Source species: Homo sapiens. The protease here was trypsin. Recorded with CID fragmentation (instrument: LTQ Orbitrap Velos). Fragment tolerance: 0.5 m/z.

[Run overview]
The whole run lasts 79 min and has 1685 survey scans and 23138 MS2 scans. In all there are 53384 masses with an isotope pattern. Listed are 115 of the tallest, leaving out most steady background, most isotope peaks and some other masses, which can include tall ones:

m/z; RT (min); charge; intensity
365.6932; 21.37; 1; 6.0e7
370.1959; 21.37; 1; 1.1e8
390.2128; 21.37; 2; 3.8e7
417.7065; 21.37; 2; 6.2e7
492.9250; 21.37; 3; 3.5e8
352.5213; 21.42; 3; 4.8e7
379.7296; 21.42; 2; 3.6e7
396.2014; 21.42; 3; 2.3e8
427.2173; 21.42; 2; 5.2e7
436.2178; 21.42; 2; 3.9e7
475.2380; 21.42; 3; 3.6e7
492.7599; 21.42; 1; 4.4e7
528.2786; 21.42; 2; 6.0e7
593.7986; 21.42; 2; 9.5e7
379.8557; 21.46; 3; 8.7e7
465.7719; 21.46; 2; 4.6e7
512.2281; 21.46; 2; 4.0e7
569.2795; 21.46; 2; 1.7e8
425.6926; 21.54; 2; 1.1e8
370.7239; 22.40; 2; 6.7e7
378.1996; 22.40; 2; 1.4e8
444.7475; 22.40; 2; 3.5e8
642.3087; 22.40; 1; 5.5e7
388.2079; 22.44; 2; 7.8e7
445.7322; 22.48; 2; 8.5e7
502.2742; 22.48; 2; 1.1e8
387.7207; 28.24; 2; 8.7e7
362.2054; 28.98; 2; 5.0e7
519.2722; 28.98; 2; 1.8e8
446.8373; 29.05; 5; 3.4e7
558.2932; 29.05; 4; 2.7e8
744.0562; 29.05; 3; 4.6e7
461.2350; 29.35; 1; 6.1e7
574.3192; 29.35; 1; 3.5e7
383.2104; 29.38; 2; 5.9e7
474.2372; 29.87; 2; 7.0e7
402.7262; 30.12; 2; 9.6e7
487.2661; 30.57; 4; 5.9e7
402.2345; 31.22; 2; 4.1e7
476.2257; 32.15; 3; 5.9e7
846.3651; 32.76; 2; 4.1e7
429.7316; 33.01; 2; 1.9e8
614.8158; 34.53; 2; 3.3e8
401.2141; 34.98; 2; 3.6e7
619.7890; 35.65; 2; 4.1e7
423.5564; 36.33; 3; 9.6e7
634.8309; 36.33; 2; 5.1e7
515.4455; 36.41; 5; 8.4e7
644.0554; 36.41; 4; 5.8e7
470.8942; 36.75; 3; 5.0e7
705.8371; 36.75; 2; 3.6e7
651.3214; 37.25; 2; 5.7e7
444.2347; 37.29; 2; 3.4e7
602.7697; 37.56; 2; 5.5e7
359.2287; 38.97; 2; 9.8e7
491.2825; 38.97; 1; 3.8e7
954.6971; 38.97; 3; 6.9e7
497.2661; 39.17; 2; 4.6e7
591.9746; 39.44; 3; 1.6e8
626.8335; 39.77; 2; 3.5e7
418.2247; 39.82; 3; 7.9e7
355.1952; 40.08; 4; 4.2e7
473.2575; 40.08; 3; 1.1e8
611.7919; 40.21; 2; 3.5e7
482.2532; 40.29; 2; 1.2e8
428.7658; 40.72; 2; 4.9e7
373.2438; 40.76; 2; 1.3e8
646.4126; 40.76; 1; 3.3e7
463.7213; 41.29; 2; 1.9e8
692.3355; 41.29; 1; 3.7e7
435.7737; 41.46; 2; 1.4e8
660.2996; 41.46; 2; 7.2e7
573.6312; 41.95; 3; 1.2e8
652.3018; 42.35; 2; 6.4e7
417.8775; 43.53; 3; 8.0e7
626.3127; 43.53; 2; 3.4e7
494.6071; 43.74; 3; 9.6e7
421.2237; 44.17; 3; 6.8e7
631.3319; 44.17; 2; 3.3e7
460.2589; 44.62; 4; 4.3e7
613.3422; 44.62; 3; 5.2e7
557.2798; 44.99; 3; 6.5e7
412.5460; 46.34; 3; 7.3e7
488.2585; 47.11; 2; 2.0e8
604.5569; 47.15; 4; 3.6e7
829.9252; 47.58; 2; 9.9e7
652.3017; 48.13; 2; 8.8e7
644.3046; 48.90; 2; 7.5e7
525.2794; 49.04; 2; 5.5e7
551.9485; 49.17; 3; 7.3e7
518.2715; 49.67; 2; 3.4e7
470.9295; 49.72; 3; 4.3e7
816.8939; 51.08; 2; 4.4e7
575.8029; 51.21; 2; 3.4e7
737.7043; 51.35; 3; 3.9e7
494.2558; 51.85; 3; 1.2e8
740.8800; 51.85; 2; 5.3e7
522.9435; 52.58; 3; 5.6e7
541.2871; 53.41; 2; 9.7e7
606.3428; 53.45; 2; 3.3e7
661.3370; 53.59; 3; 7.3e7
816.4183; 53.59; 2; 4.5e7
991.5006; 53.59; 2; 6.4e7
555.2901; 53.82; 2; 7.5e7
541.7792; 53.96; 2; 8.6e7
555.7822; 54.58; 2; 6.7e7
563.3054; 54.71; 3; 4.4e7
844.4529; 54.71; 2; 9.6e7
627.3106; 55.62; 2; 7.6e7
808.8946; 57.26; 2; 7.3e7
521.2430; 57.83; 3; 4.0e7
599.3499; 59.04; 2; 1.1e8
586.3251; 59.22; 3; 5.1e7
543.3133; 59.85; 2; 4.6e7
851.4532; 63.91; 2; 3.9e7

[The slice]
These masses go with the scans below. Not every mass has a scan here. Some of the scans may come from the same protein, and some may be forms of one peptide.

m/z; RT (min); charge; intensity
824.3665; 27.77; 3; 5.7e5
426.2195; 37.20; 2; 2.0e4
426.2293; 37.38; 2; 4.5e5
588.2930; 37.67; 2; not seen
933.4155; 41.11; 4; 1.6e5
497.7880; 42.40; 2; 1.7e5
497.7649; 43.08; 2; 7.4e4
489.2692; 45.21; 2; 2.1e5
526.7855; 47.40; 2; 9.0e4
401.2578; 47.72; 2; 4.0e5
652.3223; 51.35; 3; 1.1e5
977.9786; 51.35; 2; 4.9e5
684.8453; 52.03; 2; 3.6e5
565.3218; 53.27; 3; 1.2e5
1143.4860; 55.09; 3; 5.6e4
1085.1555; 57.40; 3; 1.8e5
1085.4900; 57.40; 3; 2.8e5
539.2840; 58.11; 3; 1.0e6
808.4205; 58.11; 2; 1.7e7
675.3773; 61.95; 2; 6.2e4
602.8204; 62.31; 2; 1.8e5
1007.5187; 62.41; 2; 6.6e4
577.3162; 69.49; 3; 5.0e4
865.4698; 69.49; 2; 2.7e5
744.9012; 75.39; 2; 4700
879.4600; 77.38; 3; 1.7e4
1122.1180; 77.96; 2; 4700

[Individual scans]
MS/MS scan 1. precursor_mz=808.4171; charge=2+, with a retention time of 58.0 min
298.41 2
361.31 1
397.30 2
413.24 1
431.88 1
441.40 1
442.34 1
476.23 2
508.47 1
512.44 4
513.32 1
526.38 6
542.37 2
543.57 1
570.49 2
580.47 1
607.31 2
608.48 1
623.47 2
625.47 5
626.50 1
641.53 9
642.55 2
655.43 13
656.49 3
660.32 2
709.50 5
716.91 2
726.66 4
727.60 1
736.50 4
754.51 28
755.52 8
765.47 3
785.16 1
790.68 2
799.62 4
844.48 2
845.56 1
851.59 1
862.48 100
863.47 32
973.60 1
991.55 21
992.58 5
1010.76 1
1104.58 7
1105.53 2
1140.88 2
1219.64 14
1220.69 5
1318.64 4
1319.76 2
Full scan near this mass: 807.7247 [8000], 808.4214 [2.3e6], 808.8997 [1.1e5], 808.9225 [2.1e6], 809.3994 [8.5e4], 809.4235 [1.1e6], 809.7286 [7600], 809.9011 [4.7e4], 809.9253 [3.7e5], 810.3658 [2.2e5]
Labelled peaks:
y(3) 361.31
y(5) 607.31
y(7) 765.47
y(8) 862.48
y(9) 991.55
y(10) 1104.58
y(11) 1219.64
y(12) 1318.64
b(3) 298.41
b(5) 512.44
b(6) 625.47
b(7) 754.51
b(8) 851.59
b(7)-H2O 736.50
p-H2O²⁺ 799.62
b(5) M+1 513.32
y(5) M+1 608.48
b(6) M+1 626.50
b(7) M+1 755.52
y(8) M+1 863.47
y(9) M+1 992.58
y(10) M+1 1105.53
y(11) M+1 1220.69
y(12) M+1 1319.76
Ranking:
* AILVDLEPGTMDSVR: 99%

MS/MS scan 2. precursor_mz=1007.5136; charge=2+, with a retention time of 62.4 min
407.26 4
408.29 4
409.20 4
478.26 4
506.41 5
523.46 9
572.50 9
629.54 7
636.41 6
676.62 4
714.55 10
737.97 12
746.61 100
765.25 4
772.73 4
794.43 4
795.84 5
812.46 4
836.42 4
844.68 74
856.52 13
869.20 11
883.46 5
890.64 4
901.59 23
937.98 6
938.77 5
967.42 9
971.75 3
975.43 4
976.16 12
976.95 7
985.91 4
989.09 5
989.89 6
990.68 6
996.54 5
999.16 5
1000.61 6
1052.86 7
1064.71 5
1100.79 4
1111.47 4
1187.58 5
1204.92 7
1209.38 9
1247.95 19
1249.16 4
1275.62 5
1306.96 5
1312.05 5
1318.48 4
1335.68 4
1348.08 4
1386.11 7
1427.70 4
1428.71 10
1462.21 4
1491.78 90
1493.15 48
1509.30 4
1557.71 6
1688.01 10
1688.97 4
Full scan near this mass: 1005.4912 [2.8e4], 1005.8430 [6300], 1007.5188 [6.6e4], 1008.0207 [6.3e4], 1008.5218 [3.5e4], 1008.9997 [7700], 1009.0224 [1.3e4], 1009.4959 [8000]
Labelled peaks:
y(5) 572.50
y(6) 629.54
y(8) 856.52
y(9) 971.75
y(10) 1100.79
y(11) 1247.95
y(13) 1491.78
y(13)²⁺ 746.61
y(15) 1688.01
y(15)²⁺ 844.68
b(5) 523.46
b(4)-NH3 407.26
b(5)-NH3 506.41
y(15) M+1 1688.97
Ranking:
* VNLPVPM[Oxidation]FEDNLGPQLSK: 98%

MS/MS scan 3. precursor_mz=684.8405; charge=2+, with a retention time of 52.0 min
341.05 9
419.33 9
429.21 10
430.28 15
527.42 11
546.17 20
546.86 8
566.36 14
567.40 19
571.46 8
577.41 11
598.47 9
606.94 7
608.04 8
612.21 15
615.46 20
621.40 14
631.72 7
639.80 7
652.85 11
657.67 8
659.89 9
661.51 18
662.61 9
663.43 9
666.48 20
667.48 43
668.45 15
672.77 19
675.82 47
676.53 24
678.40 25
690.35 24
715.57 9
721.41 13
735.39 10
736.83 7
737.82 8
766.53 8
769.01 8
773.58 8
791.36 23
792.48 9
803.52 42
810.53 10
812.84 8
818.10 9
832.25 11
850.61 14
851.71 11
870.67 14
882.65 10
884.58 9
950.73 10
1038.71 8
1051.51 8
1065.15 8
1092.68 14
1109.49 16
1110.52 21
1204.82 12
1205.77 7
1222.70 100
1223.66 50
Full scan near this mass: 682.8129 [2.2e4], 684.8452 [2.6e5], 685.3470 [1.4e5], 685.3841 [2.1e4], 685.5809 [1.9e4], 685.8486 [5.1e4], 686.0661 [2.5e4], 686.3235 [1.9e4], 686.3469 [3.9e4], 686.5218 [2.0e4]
Labelled peaks:
y(7) 690.35
y(8) 803.52
y(10) 1051.51
b(4) 419.33
b(5) 566.36
b(8) 850.61
b(10) 1038.71
b(11) 1109.49
b(12) 1222.70
b(6)-H2O 661.51
b(11)-NH3 1092.68
p-H2O²⁺ 675.82
b(6)-H2O M+1 662.61
b(12) M+1 1223.66
Ranking:
* M[Oxidation]AVTFIGNSTAIQ: 99%

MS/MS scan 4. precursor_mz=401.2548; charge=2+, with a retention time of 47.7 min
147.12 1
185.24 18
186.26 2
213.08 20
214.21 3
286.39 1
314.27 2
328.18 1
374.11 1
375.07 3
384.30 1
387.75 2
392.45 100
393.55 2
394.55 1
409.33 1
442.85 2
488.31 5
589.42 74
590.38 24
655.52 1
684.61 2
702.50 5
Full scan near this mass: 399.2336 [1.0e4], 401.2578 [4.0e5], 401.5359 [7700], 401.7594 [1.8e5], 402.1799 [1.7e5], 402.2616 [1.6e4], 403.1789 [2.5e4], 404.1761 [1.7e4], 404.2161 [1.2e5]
Labelled peaks:
y(1) 147.12
y(3) 375.07
y(4) 488.31
y(5) 589.42
y(6) 702.50
b(2) 213.08
y(6)-H2O 684.61
b(4)-H2O 409.33
a(2) 185.24
p-H2O²⁺ 392.45
y(5) M+1 590.38
Ranking:
* VLTLLDK: 99%

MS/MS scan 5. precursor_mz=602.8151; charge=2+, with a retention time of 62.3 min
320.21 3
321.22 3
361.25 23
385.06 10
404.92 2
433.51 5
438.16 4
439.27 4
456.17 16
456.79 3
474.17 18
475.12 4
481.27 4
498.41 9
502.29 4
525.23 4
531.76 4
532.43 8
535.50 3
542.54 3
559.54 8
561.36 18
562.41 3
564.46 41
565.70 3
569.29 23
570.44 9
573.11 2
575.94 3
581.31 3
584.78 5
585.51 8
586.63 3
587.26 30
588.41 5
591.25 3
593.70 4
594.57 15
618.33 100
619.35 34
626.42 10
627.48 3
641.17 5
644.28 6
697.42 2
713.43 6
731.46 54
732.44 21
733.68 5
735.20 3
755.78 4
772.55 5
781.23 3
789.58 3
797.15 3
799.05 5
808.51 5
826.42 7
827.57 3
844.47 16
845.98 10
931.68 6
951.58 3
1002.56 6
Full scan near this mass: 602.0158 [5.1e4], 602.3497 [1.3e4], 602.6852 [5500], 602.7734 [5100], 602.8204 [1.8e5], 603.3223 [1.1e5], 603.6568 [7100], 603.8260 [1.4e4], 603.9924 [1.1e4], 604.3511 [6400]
Labelled peaks:
y(4) 561.36
y(5) 618.33
y(6) 731.46
y(8) 931.68
b(6) 587.26
b(7) 644.28
b(6)-H2O 569.29
b(7)-H2O 626.42
y(2) or b(4) 361.25
b(5)-H2O or y(3)-H2O 456.17
b(5) or y(3) 474.17
b(9) or y(7) 844.47
y(4) M+1 562.41
b(6)-H2O M+1 570.44
b(6) M+1 588.41
y(5) M+1 619.35
b(7)-H2O M+1 627.48
y(6) M+1 732.44
Ranking:
* SDASLLGSLWR: 99%

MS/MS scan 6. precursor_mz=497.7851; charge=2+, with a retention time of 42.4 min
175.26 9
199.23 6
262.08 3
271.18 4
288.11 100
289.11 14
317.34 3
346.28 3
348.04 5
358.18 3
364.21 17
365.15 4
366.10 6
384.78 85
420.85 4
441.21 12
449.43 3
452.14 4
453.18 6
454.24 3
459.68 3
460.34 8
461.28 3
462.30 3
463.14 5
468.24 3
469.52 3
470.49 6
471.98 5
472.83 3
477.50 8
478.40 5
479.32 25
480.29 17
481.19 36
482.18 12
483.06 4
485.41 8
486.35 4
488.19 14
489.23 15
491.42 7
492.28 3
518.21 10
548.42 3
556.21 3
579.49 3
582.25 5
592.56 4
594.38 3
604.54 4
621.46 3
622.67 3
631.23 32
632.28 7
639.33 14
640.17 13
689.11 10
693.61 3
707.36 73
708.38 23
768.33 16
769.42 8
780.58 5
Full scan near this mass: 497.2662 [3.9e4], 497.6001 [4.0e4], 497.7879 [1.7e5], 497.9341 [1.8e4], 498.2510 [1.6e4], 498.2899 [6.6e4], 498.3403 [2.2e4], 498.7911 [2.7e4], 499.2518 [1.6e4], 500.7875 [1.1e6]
Labelled peaks:
y(1) 175.26
y(2) 288.11
y(4) 518.21
y(5) 631.23
y(6) 768.33
y(6)²⁺ 384.78
y(7)²⁺ 441.21
b(3) 364.21
b(6) 707.36
y(2)-NH3 271.18
b(3)-H2O 346.28
a(2) 199.23
b(3) M+1 365.15
y(5) M+1 632.28
b(6) M+1 708.38
y(6) M+1 769.42
Ranking:
* ILHIDDIR: 99%

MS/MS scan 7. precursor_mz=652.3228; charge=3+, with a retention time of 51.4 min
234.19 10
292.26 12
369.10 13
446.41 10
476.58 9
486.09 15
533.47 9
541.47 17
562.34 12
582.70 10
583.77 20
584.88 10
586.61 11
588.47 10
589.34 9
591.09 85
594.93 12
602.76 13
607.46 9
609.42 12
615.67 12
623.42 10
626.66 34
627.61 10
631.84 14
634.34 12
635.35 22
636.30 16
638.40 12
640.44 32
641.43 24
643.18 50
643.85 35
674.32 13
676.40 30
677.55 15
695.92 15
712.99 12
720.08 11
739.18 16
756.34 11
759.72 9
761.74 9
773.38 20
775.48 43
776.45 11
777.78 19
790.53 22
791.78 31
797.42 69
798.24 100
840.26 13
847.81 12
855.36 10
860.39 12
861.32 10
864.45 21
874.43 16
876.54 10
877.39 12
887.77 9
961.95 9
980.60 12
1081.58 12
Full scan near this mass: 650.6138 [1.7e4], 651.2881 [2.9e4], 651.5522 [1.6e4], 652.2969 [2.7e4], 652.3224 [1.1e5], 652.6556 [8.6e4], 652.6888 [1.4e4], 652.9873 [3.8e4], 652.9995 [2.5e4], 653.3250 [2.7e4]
Labelled peaks:
y(2) 234.19
y(4) 446.41
y(6) 676.40
y(7) 775.48
y(8) 874.43
y(15)²⁺ 847.81
b(7) 790.53
b(9) 1081.58
b(9)²⁺ 541.47
b(10)²⁺ 591.09
b(11)²⁺ 640.44
b(7)-NH3 773.38
y(6) M+1 677.55
y(7) M+1 776.45
Ranking:
* NFAQSNQYQVVDDIVSK: 90%

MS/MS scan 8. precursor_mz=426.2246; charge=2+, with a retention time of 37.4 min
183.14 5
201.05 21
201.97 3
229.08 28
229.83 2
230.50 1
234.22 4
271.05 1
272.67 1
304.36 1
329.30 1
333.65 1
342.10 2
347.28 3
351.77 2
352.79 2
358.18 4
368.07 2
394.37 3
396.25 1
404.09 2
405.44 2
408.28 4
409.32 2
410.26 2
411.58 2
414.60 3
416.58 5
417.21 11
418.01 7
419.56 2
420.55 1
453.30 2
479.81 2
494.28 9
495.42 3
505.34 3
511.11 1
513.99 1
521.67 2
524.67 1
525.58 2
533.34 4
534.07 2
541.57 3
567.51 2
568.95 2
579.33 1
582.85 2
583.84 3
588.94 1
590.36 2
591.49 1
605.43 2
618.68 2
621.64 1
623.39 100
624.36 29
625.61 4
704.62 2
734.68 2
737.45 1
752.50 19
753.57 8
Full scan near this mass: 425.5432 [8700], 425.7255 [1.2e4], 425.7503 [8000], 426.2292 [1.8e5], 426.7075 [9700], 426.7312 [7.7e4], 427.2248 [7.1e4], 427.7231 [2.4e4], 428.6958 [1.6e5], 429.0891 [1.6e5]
Labelled peaks:
y(2) 234.22
y(3) 347.28
y(4) 494.28
y(5) 623.39
y(6) 752.50
b(2) 229.08
b(3) 358.18
b(4) 505.34
y(5)-H2O 605.43
a(2) 201.05
p-H2O²⁺ 417.21
y(4) M+1 495.42
y(5) M+1 624.36
y(6) M+1 753.57
Ranking:
* VEEFLSK: 98%

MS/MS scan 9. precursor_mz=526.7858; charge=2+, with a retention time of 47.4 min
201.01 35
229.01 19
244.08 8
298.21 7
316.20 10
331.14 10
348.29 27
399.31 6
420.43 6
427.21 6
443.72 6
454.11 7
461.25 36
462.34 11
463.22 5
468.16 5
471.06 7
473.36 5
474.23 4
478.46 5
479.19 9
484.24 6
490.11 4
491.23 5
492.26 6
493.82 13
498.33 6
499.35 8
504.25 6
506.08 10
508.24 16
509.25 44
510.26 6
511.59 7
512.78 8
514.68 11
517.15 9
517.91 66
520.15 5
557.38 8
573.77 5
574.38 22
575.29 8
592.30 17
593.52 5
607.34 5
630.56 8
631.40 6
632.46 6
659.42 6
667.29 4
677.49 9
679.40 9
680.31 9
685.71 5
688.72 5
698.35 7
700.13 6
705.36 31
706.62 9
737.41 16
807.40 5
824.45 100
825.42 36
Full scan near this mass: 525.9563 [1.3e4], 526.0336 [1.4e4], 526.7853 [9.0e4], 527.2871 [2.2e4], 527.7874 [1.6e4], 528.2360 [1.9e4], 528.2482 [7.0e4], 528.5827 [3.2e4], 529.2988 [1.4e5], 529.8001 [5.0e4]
Labelled peaks:
y(3) 348.29
y(4) 461.25
y(5) 574.38
y(6) 737.41
y(7) 824.45
b(2) 229.01
b(3) 316.20
b(4) 479.19
b(5) 592.30
b(6) 705.36
y(2)-NH3 244.08
y(3)-NH3 331.14
y(5)-NH3 557.38
y(7)-NH3 807.40
b(3)-H2O 298.21
a(2) 201.01
p-H2O²⁺ 517.91
y(4) M+1 462.34
y(5) M+1 575.29
y(7) M+1 825.42
Ranking:
* DISYLISNK: 99%

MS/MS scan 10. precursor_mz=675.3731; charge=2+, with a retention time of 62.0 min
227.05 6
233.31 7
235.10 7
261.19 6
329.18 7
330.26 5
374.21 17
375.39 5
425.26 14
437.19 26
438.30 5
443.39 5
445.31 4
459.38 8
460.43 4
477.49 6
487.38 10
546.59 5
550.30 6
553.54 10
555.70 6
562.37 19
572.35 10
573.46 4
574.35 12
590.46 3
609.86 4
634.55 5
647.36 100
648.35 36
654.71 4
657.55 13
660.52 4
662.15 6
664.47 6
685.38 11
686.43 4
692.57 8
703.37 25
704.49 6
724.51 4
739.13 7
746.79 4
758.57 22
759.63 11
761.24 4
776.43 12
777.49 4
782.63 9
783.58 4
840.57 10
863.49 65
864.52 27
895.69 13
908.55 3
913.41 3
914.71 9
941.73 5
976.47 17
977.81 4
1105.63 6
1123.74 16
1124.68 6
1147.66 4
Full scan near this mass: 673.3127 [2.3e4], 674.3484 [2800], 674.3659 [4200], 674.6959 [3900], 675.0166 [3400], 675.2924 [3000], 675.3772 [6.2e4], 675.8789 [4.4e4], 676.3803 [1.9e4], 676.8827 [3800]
Labelled peaks:
y(4) 437.19
y(5) 550.30
y(6) 647.36
y(7) 776.43
y(8) 863.49
y(9) 976.47
y(10) 1123.74
y(10)²⁺ 562.37
b(2) 227.05
b(3) 374.21
b(4) 487.38
b(5) 574.35
b(6) 703.37
b(8) 913.41
b(10) 1147.66
y(10)-H2O 1105.63
b(6)-H2O 685.38
a(4) 459.38
b(3) M+1 375.39
y(4) M+1 438.30
y(6) M+1 648.35
b(6)-H2O M+1 686.43
b(6) M+1 704.49
y(7) M+1 777.49
y(8) M+1 864.52
y(10) M+1 1124.68
Ranking:
* LLFISEPIPHPS: 99%

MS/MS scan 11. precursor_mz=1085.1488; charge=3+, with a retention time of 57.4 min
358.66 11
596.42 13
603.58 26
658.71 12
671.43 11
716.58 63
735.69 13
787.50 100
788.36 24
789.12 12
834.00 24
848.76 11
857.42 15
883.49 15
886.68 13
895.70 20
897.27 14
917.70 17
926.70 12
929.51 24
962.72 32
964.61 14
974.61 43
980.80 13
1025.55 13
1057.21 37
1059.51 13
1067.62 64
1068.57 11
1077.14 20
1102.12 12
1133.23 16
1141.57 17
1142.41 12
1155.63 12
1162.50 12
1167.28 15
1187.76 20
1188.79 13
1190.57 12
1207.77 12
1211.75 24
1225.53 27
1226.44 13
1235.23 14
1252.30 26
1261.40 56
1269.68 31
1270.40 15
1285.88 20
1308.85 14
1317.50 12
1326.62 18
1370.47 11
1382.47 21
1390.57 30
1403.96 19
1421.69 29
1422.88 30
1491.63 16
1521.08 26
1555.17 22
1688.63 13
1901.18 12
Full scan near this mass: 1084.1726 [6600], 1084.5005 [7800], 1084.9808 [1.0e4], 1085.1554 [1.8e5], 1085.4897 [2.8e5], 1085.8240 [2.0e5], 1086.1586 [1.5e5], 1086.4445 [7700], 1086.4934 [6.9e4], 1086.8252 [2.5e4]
Labelled peaks:
y(5) 603.58
y(6) 716.58
y(7) 787.50
y(8) 886.68
y(28)²⁺ 1555.17
b(12) 1207.77
b(13) 1308.85
b(14) 1421.69
b(24)²⁺ 1269.68
b(12)-NH3 1190.57
b(20)-H2O²⁺ 1067.62
b(25)-H2O²⁺ 1317.50
y(7) M+1 788.36
b(14) M+1 1422.88
Ranking:
* GSNSGM[Oxidation]DSNIDLTIVEDEEEESVALEQAQK: 90%

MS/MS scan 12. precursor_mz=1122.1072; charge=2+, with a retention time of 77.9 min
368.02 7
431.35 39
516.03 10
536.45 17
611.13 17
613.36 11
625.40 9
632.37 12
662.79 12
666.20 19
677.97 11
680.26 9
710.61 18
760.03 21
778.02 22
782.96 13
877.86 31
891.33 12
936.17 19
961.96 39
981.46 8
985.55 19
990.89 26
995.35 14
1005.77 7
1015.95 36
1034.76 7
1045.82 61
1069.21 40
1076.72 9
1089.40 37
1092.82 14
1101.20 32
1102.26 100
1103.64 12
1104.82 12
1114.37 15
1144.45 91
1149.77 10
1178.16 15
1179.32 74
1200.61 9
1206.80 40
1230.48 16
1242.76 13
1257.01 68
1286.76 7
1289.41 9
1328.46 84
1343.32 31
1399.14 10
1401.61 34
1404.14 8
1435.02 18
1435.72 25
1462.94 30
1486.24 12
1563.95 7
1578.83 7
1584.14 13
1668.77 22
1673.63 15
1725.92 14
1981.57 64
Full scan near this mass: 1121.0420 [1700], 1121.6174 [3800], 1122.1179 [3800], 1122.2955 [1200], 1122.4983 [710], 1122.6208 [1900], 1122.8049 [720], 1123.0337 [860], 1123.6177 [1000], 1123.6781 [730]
Labelled peaks: none
Ranking: no confident match

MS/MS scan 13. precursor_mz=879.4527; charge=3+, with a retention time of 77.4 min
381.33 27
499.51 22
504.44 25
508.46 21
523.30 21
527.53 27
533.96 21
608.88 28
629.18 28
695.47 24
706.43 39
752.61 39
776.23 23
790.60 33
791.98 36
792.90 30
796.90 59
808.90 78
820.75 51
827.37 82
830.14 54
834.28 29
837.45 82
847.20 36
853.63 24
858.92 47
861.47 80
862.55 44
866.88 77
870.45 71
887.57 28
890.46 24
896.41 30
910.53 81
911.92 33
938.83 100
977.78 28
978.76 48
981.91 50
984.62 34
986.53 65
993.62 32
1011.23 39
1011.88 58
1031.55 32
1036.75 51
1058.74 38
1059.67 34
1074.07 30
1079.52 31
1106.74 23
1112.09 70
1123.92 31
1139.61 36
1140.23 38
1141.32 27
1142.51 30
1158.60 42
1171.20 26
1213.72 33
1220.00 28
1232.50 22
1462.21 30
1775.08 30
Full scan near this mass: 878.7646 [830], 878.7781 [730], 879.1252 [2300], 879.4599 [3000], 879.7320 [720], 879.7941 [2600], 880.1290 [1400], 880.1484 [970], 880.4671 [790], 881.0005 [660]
Labelled peaks:
y(4) 504.44
y(6) 706.43
y(8) 890.46
y(16)²⁺ 887.57
y(20)²⁺ 1139.61
b(9) 1106.74
b(20)²⁺ 1123.92
y(15)²⁺ or b(14)²⁺ 830.14
Ranking:
* LPFYDLLDELIKPTSLASDNSQR at M+1: 30%

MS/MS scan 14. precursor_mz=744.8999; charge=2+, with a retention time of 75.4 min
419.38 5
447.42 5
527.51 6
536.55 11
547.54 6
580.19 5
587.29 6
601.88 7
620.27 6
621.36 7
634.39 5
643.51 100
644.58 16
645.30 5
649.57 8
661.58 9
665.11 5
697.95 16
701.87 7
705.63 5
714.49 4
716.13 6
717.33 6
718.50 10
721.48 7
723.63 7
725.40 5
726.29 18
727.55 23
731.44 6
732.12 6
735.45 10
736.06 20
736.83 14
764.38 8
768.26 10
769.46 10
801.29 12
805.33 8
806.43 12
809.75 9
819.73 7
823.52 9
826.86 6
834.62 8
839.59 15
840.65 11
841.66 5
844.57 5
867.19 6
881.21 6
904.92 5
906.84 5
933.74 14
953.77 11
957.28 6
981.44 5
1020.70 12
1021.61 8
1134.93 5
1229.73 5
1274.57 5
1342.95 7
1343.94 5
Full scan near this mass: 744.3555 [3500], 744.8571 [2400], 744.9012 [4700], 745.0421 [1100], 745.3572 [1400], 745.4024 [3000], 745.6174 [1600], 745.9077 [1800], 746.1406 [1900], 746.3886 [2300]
Labelled peaks:
y(5) 649.57
y(8) 1020.70
b(10) 1229.73
b(11) 1342.95
b(7)-NH3 823.52
p-H2O²⁺ 736.06
y(8) M+1 1021.61
b(11) M+1 1343.94
Ranking:
* ILELEKNEMELK: 65%

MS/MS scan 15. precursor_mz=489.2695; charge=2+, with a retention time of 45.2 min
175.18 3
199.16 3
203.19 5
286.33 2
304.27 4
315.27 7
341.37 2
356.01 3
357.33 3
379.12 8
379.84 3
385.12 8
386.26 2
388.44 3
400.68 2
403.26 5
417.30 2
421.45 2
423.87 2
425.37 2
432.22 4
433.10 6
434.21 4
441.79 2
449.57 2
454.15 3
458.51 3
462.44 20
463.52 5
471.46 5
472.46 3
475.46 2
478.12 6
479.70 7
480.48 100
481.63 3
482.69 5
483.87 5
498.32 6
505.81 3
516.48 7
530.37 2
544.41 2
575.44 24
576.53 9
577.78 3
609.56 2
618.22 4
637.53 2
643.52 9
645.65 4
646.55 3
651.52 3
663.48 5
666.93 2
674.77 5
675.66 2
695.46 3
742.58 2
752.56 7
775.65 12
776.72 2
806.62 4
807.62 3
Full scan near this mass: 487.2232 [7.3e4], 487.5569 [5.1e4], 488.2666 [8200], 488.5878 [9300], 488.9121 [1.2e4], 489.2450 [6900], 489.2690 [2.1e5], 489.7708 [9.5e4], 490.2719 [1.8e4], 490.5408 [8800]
Labelled peaks:
y(3) 315.27
y(4) 462.44
y(5) 575.44
y(7) 775.65
b(2) 203.19
b(3) 304.27
b(4) 403.26
b(5) 516.48
b(6) 663.48
b(3)-H2O 286.33
b(5)-H2O 498.32
b(7)-H2O 742.58
a(2) 175.18
p-H2O²⁺ 480.48
y(4) M+1 463.52
y(5) M+1 576.53
y(7) M+1 776.72
Ranking:
* SDTVLFPAK: 98%

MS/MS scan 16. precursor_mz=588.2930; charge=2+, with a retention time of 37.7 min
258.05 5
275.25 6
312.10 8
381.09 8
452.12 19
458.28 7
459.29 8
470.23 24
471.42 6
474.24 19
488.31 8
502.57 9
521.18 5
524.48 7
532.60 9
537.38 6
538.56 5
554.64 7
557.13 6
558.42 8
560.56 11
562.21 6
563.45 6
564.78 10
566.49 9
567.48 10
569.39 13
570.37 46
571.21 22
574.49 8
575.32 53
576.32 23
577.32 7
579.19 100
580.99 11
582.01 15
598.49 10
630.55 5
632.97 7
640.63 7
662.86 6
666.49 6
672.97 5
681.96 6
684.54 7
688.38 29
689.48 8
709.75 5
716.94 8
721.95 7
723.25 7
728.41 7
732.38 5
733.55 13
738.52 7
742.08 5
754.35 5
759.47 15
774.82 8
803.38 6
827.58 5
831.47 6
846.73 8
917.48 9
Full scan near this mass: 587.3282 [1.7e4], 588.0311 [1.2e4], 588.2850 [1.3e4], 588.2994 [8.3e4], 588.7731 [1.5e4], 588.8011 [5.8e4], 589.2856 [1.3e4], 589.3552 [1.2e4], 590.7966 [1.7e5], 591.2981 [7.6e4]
Labelled peaks:
y(4) 474.24
y(5) 575.32
y(6) 688.38
y(7) 759.47
y(9) 917.48
y(9)²⁺ 459.29
b(5) 488.31
b(3)-H2O 312.10
b(5)-H2O 470.23
p-H2O²⁺ 579.19
b(5)-H2O M+1 471.42
y(5) M+1 576.32
y(6) M+1 689.48
Ranking:
* EEASALTAEVR: 99%

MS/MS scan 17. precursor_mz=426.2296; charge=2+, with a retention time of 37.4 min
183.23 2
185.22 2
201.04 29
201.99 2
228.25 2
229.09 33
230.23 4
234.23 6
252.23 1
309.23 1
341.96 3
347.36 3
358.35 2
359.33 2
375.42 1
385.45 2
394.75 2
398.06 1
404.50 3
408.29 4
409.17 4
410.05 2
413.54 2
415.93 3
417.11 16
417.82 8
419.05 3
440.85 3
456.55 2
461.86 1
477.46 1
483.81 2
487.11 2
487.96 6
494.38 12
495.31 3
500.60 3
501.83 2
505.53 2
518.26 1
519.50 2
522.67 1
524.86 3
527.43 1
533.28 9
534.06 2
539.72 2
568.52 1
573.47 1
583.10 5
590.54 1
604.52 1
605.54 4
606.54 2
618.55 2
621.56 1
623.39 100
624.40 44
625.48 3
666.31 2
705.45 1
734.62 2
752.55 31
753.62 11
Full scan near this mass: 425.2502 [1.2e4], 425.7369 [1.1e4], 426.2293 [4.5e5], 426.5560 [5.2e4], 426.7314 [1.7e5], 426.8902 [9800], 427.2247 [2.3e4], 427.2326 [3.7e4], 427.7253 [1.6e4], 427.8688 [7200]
Same precursor as scan 8 and at about the same time. Recurring here: scan 8's b(2), y(2), y(3), y(4), y(5) and y(6).
Labelled peaks:
y(2) 234.23
y(3) 347.36
y(4) 494.38
y(5) 623.39
y(6) 752.55
b(2) 229.09
p-H2O²⁺ 417.11
y(4) M+1 495.31
y(5) M+1 624.40
y(6) M+1 753.62
Ranking:
* VEEFLSK: 99%

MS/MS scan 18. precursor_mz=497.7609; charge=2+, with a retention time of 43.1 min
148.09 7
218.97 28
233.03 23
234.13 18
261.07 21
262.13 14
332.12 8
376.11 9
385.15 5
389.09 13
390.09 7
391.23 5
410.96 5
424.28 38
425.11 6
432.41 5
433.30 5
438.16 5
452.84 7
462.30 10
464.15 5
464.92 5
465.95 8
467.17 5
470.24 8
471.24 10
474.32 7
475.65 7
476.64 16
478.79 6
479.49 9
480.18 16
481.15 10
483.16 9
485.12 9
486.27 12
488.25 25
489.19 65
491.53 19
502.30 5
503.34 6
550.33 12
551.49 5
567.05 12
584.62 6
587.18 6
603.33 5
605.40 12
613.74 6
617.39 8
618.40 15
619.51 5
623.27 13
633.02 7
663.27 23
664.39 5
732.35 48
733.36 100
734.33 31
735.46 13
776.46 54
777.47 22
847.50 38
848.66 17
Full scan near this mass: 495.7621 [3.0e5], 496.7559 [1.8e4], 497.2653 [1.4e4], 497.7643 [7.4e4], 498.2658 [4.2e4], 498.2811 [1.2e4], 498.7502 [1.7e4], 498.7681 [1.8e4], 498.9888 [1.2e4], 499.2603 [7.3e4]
Labelled peaks:
y(3) 391.23
y(5) 605.40
y(6) 733.36
y(7) 847.50
y(7)²⁺ 424.28
b(4) 503.34
b(4)-NH3 486.27
b(2) or y(2) 262.13
p-H2O²⁺ 489.19
y(6) M+1 734.33
y(7) M+1 848.66
Ranking:
* FNKLTEDK: 99%

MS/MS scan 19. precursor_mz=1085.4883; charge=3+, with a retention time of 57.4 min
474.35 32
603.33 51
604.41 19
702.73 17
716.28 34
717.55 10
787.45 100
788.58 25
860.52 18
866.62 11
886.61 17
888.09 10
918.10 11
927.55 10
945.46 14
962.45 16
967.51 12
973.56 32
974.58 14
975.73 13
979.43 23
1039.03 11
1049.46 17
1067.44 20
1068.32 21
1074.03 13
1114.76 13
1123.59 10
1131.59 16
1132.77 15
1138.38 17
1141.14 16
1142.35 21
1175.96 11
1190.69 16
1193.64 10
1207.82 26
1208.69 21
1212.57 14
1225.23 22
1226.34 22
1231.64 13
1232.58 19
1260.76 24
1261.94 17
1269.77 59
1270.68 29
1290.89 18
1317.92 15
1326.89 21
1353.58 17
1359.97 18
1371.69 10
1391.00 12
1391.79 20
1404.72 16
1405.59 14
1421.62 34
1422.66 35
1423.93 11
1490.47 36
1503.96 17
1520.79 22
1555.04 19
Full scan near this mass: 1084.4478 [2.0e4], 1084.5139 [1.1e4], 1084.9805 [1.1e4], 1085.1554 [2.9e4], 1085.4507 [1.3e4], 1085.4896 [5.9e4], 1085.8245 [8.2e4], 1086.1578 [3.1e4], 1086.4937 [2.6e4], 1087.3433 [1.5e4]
Labelled peaks:
y(4) 474.35
y(5) 603.33
y(6) 716.28
y(7) 787.45
y(8) 886.61
y(9) 973.56
y(11) 1231.64
y(20)²⁺ 1138.38
b(10) 979.43
b(14) 1421.62
b(15) 1520.79
b(21)²⁺ 1141.14
b(24)²⁺ 1269.77
b(28)²⁺ 1490.47
b(20)-H2O²⁺ 1067.44
b(23)-H2O²⁺ 1225.23
b(24)-H2O²⁺ 1260.76
y(5) M+1 604.41
y(7) M+1 788.58
y(9) M+1 974.58
b(14) M+1 1422.66
Ranking:
* GSNSGM[Oxidation]DSNIDLTIVEDEEEESVALEQAQK at M+1: 80%

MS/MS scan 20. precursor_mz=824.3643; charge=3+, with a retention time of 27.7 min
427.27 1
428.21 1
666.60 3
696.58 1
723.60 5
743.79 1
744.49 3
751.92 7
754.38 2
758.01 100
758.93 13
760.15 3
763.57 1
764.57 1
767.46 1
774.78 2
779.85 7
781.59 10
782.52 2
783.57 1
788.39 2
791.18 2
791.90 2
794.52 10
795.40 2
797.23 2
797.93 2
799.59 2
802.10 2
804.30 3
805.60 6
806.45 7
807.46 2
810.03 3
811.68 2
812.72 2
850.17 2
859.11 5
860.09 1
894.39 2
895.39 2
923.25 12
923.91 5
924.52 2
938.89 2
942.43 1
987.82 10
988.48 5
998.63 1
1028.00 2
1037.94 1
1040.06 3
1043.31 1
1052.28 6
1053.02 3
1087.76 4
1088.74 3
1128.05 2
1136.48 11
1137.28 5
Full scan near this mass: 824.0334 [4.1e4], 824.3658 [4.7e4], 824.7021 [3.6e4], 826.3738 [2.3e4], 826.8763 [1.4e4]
Labelled peaks:
y(12)²⁺ 723.60
y(14)²⁺ 794.52
y(15)²⁺ 859.11
y(16)²⁺ 894.39
y(17)²⁺ 923.25
y(18)²⁺ 987.82
y(20)²⁺ 1087.76
y(21)²⁺ 1136.48
y(21)³⁺ 758.01
y(22)³⁺ 781.59
Ranking:
* AGAPAEEGAEAADNQREEAADNQR at M+1: 35%
* AGAPAEEGAEAADNQREEAADN[Deamidated]QR: 20%
* AGAPAEEGAEAADN[Deamidated]QREEAADNQR: 10%
* AGAPAEEGAEAADNQREEAADNQ[Deamidated]R: 10%

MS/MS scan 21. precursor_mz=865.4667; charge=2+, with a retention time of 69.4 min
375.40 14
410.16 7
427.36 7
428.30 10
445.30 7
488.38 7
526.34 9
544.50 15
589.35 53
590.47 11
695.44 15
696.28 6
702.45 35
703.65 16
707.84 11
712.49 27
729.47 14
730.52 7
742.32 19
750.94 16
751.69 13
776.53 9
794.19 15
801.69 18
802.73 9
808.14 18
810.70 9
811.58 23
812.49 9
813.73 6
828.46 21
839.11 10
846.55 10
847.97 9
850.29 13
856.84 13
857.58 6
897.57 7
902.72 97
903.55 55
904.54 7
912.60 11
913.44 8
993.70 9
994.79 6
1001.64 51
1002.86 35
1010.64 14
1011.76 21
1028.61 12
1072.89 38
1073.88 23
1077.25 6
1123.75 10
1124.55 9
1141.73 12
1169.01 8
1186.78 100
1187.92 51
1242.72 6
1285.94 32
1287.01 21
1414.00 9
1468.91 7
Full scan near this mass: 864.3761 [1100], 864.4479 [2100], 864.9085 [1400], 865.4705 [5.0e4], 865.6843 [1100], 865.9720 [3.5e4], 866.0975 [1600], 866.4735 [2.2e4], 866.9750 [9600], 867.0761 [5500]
Relative to scan 4, this peptide measures about 928.42 Da heavier. Recurring here: that scan's y(3), y(4), y(5) and y(6). Moved by the same mass: scan 4's b(2) to 1141.73 (b(11) here).
Labelled peaks:
y(3) 375.40
y(4) 488.38
y(5) 589.35
y(6) 702.45
y(7) 801.69
y(8) 902.72
y(9) 1001.64
y(10) 1072.89
y(11) 1186.78
y(12) 1285.94
y(13) 1414.00
y(13)²⁺ 707.84
y(15)²⁺ 808.14
b(4) 445.30
b(5) 544.50
b(7) 729.47
b(8) 828.46
b(10) 1028.61
b(11) 1141.73
b(12) 1242.72
b(14) 1468.91
y(11)-H2O 1169.01
b(4)-H2O 427.36
b(4)-NH3 428.30
b(5)-H2O 526.34
b(7)-NH3 712.49
b(8)-NH3 811.58
b(9)-NH3 912.60
b(10)-H2O 1010.64
b(10)-NH3 1011.76
b(11)-H2O 1123.75
p-H2O²⁺ 856.84
y(5) M+1 590.47
b(7) M+1 730.52
y(7) M+1 802.73
b(8)-NH3 M+1 812.49
y(8) M+1 903.55
b(9)-NH3 M+1 913.44
y(10) M+1 1073.88
y(11) M+1 1187.92
y(12) M+1 1287.01
Ranking:
* DNSQVNAVTVLTLLDK: 99%

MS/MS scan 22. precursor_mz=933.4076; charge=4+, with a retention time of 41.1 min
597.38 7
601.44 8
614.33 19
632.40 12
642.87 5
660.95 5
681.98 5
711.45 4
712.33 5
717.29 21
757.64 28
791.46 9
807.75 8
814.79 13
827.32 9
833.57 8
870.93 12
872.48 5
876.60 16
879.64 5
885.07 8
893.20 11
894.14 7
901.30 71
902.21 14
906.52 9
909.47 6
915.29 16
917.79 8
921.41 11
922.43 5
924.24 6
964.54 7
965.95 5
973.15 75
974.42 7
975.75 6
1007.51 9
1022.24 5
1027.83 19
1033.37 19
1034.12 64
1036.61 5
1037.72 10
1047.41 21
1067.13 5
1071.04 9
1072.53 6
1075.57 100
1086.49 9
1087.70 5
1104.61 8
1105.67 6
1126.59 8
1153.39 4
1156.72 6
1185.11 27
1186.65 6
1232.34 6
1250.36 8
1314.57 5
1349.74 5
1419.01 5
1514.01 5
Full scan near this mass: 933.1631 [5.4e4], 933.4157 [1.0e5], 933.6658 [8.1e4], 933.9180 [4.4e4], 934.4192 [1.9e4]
Labelled peaks:
y(8) 879.64
y(14)²⁺ 757.64
y(16)²⁺ 872.48
y(17)²⁺ 901.30
y(19)²⁺ 973.15
y(21)³⁺ 717.29
y(22)²⁺ 1156.72
y(23)²⁺ 1185.11
y(24)³⁺ 833.57
y(29)³⁺ 1034.12
b(7) 632.40
b(11) 1104.61
b(19)²⁺ 965.95
y(20)-H2O²⁺ 1037.72
b(7)-H2O 614.33
b(8)-NH3 712.33
b(11)-H2O 1086.49
y(25)³⁺ or b(9) 876.60
b(11) M+1 1105.67
Ranking:
* QGSGSSQPM[Oxidation]EVQ[Deamidated]EGYGFGSGDDPYSSAEPHVSGVKR: 35%

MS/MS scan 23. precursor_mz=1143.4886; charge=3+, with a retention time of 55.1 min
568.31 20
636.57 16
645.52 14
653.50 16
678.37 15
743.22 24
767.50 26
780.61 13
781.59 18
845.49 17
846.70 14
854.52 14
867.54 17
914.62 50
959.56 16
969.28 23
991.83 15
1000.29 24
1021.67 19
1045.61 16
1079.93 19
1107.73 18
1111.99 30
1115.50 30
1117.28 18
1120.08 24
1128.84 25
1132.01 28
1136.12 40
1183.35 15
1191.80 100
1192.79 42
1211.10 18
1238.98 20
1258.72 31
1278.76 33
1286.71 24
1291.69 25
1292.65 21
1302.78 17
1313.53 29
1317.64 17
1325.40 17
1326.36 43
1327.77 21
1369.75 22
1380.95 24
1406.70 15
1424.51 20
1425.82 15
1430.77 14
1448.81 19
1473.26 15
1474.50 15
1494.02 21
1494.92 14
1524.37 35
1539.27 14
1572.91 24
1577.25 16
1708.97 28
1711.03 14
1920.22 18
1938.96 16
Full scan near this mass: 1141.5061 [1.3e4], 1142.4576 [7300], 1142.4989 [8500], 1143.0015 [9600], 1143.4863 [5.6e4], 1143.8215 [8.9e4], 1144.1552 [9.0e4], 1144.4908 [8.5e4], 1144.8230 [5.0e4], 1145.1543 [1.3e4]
Labelled peaks:
y(7) 767.50
y(8) 914.62
y(11) 1291.69
y(12) 1406.70
y(14)²⁺ 854.52
y(16)²⁺ 969.28
b(11) 1191.80
b(12) 1278.76
b(25)-H2O²⁺ 1430.77
b(26)-H2O²⁺ 1474.50
b(11) M+1 1192.79
y(11) M+1 1292.65
Ranking:
* KLEFSSSPDSLSTINDWDDM[Oxidation]DDFDTSETSK: 90%

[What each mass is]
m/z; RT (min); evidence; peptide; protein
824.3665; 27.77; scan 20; AGAPAEEGAEAADNQREEAADNQR at M+1 (only a guess); CCDC8, if the peptide is right
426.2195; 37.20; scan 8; VEEFLSK; DBF4
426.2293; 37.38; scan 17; VEEFLSK; DBF4
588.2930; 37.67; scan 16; EEASALTAEVR; ZKSCAN4
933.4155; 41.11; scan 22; QGSGSSQPM[Oxidation]EVQ[Deamidated]EGYGFGSGDDPYSSAEPHVSGVKR (only a guess); TRIM28, if the peptide is right
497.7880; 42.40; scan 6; ILHIDDIR; DBF4
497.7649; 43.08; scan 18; FNKLTEDK; TRIM28
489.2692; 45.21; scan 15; SDTVLFPAK; DBF4
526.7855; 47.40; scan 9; DISYLISNK; DBF4
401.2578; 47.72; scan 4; VLTLLDK; CAVIN2
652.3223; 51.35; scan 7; NFAQSNQYQVVDDIVSK; DBF4
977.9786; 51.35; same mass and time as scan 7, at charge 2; NFAQSNQYQVVDDIVSK; DBF4
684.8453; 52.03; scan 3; M[Oxidation]AVTFIGNSTAIQ; TUBB
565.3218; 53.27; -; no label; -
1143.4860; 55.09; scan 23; KLEFSSSPDSLSTINDWDDM[Oxidation]DDFDTSETSK; BLM
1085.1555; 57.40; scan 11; GSNSGM[Oxidation]DSNIDLTIVEDEEEESVALEQAQK; CAVIN2
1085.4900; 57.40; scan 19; GSNSGM[Oxidation]DSNIDLTIVEDEEEESVALEQAQK at M+1 (uncertain); CAVIN2, if the peptide is right
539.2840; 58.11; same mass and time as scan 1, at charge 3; AILVDLEPGTMDSVR; TUBB (or a close relative)
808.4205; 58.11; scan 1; AILVDLEPGTMDSVR; TUBB (or a close relative)
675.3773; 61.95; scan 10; LLFISEPIPHPS; DBF4
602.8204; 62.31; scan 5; SDASLLGSLWR; BLM
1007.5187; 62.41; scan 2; VNLPVPM[Oxidation]FEDNLGPQLSK; CCDC8
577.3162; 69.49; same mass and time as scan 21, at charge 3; DNSQVNAVTVLTLLDK; CAVIN2
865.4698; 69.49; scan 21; DNSQVNAVTVLTLLDK; CAVIN2
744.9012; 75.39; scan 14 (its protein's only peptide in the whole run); ILELEKNEMELK (uncertain); CEP290, if the peptide is right (rests on one peptide)
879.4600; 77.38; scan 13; LPFYDLLDELIKPTSLASDNSQR at M+1 (only a guess); PIAS1, if the peptide is right
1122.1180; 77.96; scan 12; no label; -

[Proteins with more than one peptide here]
- Scans 1 and 3: 2 peptides of Tubulin beta chain (TUBB, P07437). These scans cover residues 63-77 and 363-375 of its 444 residues. 1 of the peptides could also come from a close relative.
- Scans 4, 11 and 21: 3 peptides of Caveolae-associated protein 2 (CAVIN2, O95810). These scans cover residues 49-64 and 363-392 of its 425 residues. Scan 19 may belong here too.
- Scans 5 and 23: 2 peptides of RecQ-like DNA helicase BLM (BLM, P54132). These scans cover residues 138-167 and 419-429 of its 1417 residues.
- Scans 6, 7, 8, 9, 10, 15 and 17: 6 peptides of Protein DBF4 homolog A (DBF4, Q9UBU7). These scans cover residues 75-90, 169-176, 317-333, 409-420 and 508-516 of its 674 residues.